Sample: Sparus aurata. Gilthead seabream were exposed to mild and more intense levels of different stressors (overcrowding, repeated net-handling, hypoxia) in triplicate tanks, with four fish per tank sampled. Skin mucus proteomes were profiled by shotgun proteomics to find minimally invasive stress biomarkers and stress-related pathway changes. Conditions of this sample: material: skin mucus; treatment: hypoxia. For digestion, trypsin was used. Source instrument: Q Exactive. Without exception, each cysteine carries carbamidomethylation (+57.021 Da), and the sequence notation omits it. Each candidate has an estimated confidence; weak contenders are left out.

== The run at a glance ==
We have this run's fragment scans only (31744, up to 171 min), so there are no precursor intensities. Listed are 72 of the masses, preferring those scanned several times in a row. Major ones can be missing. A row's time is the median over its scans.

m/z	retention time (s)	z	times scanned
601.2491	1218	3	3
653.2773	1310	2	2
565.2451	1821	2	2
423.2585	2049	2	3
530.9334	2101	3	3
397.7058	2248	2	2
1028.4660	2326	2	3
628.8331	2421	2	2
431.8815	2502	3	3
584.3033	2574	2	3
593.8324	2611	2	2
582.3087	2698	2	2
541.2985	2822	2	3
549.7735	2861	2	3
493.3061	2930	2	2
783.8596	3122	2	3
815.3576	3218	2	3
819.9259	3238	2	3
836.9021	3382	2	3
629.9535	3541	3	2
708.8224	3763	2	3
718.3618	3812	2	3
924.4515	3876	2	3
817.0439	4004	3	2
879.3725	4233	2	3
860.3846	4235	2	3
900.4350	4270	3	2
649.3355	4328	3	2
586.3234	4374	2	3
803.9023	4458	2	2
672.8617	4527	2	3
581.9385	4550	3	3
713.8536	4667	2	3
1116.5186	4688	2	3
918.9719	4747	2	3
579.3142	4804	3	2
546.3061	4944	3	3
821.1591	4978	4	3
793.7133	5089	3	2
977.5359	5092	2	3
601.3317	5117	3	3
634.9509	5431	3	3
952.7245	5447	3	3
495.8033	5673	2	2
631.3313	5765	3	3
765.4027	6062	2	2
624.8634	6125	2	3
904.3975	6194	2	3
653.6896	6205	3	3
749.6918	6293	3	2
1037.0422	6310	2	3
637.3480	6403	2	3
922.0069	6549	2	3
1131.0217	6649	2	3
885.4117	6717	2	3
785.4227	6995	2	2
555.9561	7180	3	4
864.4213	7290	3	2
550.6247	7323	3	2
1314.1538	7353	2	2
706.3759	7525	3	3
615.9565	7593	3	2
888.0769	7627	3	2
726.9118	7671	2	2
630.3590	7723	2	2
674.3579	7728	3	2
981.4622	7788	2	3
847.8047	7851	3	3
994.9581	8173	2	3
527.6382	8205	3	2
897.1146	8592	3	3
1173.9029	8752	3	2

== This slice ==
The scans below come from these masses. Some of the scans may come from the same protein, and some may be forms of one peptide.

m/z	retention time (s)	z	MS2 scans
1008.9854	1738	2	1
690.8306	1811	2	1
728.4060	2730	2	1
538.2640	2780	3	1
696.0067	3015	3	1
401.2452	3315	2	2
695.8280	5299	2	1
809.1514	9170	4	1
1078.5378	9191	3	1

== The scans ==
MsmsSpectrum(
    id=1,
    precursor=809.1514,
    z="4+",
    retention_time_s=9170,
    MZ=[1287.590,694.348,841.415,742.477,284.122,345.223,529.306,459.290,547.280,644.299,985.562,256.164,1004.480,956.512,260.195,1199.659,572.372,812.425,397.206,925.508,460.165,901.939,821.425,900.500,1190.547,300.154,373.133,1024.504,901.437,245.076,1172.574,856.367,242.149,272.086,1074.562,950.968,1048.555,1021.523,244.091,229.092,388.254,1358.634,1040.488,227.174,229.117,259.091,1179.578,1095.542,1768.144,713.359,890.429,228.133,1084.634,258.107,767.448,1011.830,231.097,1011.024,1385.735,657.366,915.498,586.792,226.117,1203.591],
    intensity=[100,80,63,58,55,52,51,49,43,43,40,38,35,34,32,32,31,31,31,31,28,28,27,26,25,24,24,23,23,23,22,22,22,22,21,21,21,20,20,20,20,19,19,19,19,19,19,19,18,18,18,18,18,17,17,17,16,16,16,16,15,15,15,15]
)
Peptide call: ALALGASTVMMGSLLAATSEAPGEYFFSDGIR
ID confidence: 90%
Source protein: Inosine-5'-monophosphate dehydrogenase (IMPDH2, A0A671YW46)
Explained peaks: 1287.590: y11+, 694.348: y6+, 841.415: y7+, 284.122: PGE internal, 345.223: y3+, 547.280: y5+, 644.299: y11++, 256.164: b3+, 1004.480: y8+, 1190.547: y10+, 1172.574: b13-H2O+, 242.149: ALG internal, 1358.634: y12+, 915.498: b10+, 226.117: APG internal

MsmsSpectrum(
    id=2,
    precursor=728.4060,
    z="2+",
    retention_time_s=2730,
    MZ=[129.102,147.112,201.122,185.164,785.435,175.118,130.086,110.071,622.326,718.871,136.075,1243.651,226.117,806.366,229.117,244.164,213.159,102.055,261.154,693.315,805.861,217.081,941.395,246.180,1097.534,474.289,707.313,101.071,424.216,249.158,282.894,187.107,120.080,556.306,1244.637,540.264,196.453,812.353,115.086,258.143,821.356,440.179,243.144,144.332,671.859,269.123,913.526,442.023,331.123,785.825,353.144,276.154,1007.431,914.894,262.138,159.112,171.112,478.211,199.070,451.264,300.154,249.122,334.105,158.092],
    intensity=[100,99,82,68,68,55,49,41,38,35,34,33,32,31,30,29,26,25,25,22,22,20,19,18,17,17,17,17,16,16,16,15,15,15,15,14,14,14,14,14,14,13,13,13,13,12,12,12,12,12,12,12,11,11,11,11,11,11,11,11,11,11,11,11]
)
Peptide call: LVSENKPVDDLVK
ID confidence: 99%
Source protein: AIG1-type G domain-containing protein (A0A671UTJ4)
Explained peaks: 129.102: y1-H2O+, 147.112: y1+, 185.164: a2+, 785.435: y7+, 130.086: y1-NH3+, 622.326: y11++, 1243.651: y11+, 213.159: b2+, 102.055: imm E, 246.180: y2+, 1097.534: b10+, 474.289: y4+, 540.264: b10-H2O++, 671.859: y12++, 913.526: y8+, 331.123: SEN internal

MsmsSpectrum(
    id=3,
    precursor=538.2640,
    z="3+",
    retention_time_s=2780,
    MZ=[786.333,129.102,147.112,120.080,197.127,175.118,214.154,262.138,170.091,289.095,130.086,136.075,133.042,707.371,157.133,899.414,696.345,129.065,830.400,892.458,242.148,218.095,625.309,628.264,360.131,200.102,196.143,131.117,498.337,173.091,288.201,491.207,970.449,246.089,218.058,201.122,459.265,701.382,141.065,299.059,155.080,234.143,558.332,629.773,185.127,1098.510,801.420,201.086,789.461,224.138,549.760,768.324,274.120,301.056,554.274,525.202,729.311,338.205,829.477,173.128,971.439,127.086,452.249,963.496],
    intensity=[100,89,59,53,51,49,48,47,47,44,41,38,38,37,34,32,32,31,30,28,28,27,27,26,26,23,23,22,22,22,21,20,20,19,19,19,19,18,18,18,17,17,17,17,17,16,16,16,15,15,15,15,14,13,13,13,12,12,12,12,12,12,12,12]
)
Peptide call: QLLCGAAIGTHNDDK
ID confidence: 99%
Source protein: Inosine-5'-monophosphate dehydrogenase (IMPDH2, A0A671YW46)
Explained peaks: 786.333: y7+, 129.102: y1-H2O+, 147.112: y1+, 214.154: a2+, 262.138: y2+, 289.095: CGA internal, 130.086: y1-NH3+, 133.042: imm C(cam), 899.414: y8+, 696.345: b7-H2O+, 242.148: b2+, 625.309: b6-H2O+, 628.264: y5+, 360.131: CGAA internal, 200.102: GAA internal, 491.207: y4+, 970.449: y9+, 629.773: y12++, 1098.510: y11+, 224.138: b2-H2O+, 549.760: y11++, 768.324: y7-H2O+, 554.274: b5-H2O+, 729.311: y6+, 338.205: b3-NH3+

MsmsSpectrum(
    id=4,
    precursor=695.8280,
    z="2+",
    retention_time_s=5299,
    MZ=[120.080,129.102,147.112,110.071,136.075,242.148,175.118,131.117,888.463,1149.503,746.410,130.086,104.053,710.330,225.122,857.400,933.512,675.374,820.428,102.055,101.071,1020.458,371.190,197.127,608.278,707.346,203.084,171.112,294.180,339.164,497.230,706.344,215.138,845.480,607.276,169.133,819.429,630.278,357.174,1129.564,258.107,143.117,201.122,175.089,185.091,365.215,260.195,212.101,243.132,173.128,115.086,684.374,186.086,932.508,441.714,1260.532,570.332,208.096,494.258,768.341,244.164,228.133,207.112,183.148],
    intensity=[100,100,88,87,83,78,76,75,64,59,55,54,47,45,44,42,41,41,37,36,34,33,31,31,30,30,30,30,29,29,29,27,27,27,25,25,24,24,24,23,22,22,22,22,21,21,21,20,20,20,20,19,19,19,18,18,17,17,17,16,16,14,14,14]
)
Peptide call: IQEYFSEEAFK
ID confidence: 99%
Source protein: AIG1-type G domain-containing protein (A0A671UTJ4)
Explained peaks: 120.080: imm F, 129.102: y1-H2O+, 147.112: y1+, 136.075: imm Y, 242.148: b2+, 1149.503: y9+, 130.086: y1-NH3+, 710.330: y6+, 225.122: b2-NH3+, 857.400: y7+, 102.055: imm E, 101.071: imm Q, 1020.458: y8+, 371.190: b3+, 294.180: y2+, 630.278: y10-H2O++, 365.215: y3+, 1260.532: y10-NH3+, 494.258: y4+

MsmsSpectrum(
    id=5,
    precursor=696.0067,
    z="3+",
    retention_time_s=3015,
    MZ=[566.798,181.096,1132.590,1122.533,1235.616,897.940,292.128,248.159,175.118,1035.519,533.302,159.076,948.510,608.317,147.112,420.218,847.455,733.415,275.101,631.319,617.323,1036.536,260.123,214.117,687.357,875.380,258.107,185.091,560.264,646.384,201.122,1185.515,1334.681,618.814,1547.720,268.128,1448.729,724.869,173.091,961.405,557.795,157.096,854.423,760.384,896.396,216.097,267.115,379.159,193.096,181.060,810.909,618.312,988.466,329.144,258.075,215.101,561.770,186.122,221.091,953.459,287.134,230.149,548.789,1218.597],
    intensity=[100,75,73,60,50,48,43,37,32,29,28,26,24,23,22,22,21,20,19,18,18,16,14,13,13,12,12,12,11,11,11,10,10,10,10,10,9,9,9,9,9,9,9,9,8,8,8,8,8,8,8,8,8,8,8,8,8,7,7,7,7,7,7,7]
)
Peptide call: YQSSTANVLSSSNLRDDTK
ID confidence: 99%
Source protein: Protein FAM83H-like (fam83ha, A0A671XJY7)
Explained peaks: 1122.533: y10+, 1235.616: y11+, 897.940: y17++, 292.128: b2+, 248.159: y2+, 147.112: y1+, 275.101: b2-NH3+, 1334.681: y12+, 618.814: y11++ 13C, 1448.729: y13+, 724.869: y13++, 173.091: y3-H2O++, 854.423: y16++, 760.384: y14++, 379.159: b3+, 810.909: y15++, 618.312: y11++, 561.770: y10++, 953.459: y18-NH3++, 287.134: TAN internal, 230.149: y2-H2O+, 1218.597: y11-NH3+
Likely also present: SATPSTNSILSTGR [z=2] - 159.076: b2+, 175.118: y1+, 260.123: b3+, 420.218: y4+, 533.302: y5+, 646.384: y6+, 733.415: y7+, 847.455: y8+, 948.510: y9+, 1132.590: y11+

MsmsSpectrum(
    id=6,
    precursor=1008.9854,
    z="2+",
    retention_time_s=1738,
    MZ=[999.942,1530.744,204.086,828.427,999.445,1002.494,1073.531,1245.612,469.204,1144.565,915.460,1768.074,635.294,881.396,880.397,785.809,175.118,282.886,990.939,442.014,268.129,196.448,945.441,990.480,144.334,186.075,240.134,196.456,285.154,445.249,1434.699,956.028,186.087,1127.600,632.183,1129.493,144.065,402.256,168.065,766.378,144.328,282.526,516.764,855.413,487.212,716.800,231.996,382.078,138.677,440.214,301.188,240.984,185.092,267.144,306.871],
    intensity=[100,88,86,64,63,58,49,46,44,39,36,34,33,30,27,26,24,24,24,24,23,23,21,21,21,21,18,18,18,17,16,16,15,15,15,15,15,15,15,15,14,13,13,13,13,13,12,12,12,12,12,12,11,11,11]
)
Peptide call: QGVSDPSTTAASSPSAQAAQR
ID confidence: 99%
Source protein: Rho GTPase activating protein 4a (ARHGAP4, A0A671XW80)
Explained peaks: 1530.744: y16+, 828.427: y8+, 1002.494: y10+, 1073.531: y11+, 1245.612: y13+, 469.204: b5-H2O+, 1144.565: y12+, 915.460: y9+, 175.118: y1+, 268.129: b3-NH3+, 285.154: b3+, 445.249: y4+, 186.087: b2+, 487.212: b5+, 267.144: b3-H2O+

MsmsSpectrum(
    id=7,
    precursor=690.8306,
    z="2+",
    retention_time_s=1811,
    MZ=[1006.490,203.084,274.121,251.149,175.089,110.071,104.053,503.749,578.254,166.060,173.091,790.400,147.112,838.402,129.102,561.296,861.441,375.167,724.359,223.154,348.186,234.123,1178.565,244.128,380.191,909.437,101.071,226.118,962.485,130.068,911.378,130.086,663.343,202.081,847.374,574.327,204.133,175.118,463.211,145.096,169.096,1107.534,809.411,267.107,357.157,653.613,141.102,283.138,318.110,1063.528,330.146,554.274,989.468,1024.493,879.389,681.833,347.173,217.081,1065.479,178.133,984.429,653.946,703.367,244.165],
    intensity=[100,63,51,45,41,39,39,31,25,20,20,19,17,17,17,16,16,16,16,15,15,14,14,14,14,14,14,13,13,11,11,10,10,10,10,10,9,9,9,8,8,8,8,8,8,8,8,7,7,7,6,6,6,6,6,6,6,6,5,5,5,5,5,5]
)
Peptide call: MADTTASEGLQTR
ID confidence: 90%
Source protein: Protein FAM83H-like (fam83ha, A0A671XJY7)
Explained peaks: 203.084: b2+, 175.089: a2+, 104.053: imm M, 790.400: y7+, 861.441: y8+, 1178.565: y11+, 101.071: imm Q, 962.485: y9+, 574.327: y5+, 175.118: y1+, 318.110: b3+, 1063.528: y10+, 703.367: y6+
Likely also present: MAATPANYGNSGVK [z=2] - 147.112: y1+, 274.121: b3+, 375.167: b4+, 561.296: y6+, 724.359: y7+, 838.402: y8+, 909.437: y9+, 1006.490: y10+, 1107.534: y11+

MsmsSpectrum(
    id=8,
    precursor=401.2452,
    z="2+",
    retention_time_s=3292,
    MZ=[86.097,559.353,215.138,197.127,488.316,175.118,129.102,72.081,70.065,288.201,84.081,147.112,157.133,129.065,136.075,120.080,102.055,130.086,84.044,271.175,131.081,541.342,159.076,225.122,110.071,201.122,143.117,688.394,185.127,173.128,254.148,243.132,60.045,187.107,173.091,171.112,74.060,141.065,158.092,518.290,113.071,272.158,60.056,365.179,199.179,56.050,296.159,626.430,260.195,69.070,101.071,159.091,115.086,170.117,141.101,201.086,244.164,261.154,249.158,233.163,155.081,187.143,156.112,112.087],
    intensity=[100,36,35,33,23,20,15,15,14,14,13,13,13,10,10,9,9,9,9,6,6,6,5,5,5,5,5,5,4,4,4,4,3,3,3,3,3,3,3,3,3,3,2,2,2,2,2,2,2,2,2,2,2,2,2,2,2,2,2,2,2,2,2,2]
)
Peptide call: LEGLKNK
ID confidence: 25%
Close rivals: EIASLIR (15%)
More than one sequence is compatible with the scan.
Explained peaks, assuming the first: 86.097: imm L/I, 559.353: y5+, 215.138: a2+, 129.102: y1-H2O+, 84.081: imm K-NH3, 147.112: y1+, 102.055: imm E, 130.086: y1-NH3+, 84.044: imm E-H2O, 225.122: b2-H2O+, 143.117: GL-CO internal, 688.394: y6+, 243.132: b2+, 171.112: GL internal, 272.158: a3+, 261.154: y2+

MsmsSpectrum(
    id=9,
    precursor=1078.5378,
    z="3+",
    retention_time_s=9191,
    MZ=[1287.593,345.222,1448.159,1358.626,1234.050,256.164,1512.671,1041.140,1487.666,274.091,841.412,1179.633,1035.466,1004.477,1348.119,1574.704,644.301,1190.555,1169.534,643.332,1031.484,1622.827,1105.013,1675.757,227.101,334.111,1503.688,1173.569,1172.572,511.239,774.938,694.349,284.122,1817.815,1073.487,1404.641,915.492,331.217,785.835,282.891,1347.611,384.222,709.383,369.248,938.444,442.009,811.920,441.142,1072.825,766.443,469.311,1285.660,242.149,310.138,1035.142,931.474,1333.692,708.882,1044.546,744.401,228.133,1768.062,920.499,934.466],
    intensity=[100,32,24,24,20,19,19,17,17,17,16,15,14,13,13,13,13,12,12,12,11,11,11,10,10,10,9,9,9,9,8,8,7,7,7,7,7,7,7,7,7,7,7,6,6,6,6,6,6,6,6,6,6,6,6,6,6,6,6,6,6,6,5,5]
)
Same neutral mass as scan 1, at another charge and at about the same time. Shared peaks include scan 1's b10+, y3+, y6+, y7+, y8+, y11+, y11++ and y12+.
Peptide call: ALALGASTVMMGSLLAATSEAPGEYFFSDGIR
ID confidence: 90%
Source protein: Inosine-5'-monophosphate dehydrogenase (IMPDH2, A0A671YW46)
Explained peaks: 1287.593: y11+, 345.222: y3+, 1358.626: y12+, 256.164: b3+, 1487.666: y13+, 841.412: y7+, 1004.477: y8+, 1574.704: y14+, 644.301: y11++, 1675.757: y15+, 1173.569: b13-H2O+ 13C, 1172.572: b13-H2O+, 694.349: y6+, 284.122: PGE internal, 1817.815: y17+, 915.492: b10+, 369.248: b4+, 766.443: b9-H2O+, 1285.660: b14-H2O+, 242.149: ALG internal

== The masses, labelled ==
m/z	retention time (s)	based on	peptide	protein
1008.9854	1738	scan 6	QGVSDPSTTAASSPSAQAAQR	ARHGAP4
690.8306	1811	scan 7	MADTTASEGLQTR	fam83ha
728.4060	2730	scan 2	LVSENKPVDDLVK	AIG1-type G domain-containing protein (A0A671UTJ4)
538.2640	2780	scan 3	QLLCGAAIGTHNDDK	IMPDH2
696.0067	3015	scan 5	YQSSTANVLSSSNLRDDTK	fam83ha
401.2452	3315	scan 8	LEGLKNK (only a guess)	-
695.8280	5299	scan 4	IQEYFSEEAFK	AIG1-type G domain-containing protein (A0A671UTJ4)
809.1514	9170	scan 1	ALALGASTVMMGSLLAATSEAPGEYFFSDGIR	IMPDH2
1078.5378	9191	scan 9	ALALGASTVMMGSLLAATSEAPGEYFFSDGIR	IMPDH2

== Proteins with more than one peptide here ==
- Scans 1, 3 and 9: 2 peptides of Inosine-5'-monophosphate dehydrogenase (IMPDH2, A0A671YW46). These scans cover residues 272-286 and 405-436 of its 543 residues.
- Scans 2 and 4: 2 peptides of AIG1-type G domain-containing protein (A0A671UTJ4). These scans cover residues 108-118 and 139-151 of its 298 residues.
- Scans 5 and 7: 2 peptides of Protein FAM83H-like (fam83ha, A0A671XJY7). These scans cover residues 922-934 and 1468-1486 of its 1568 residues.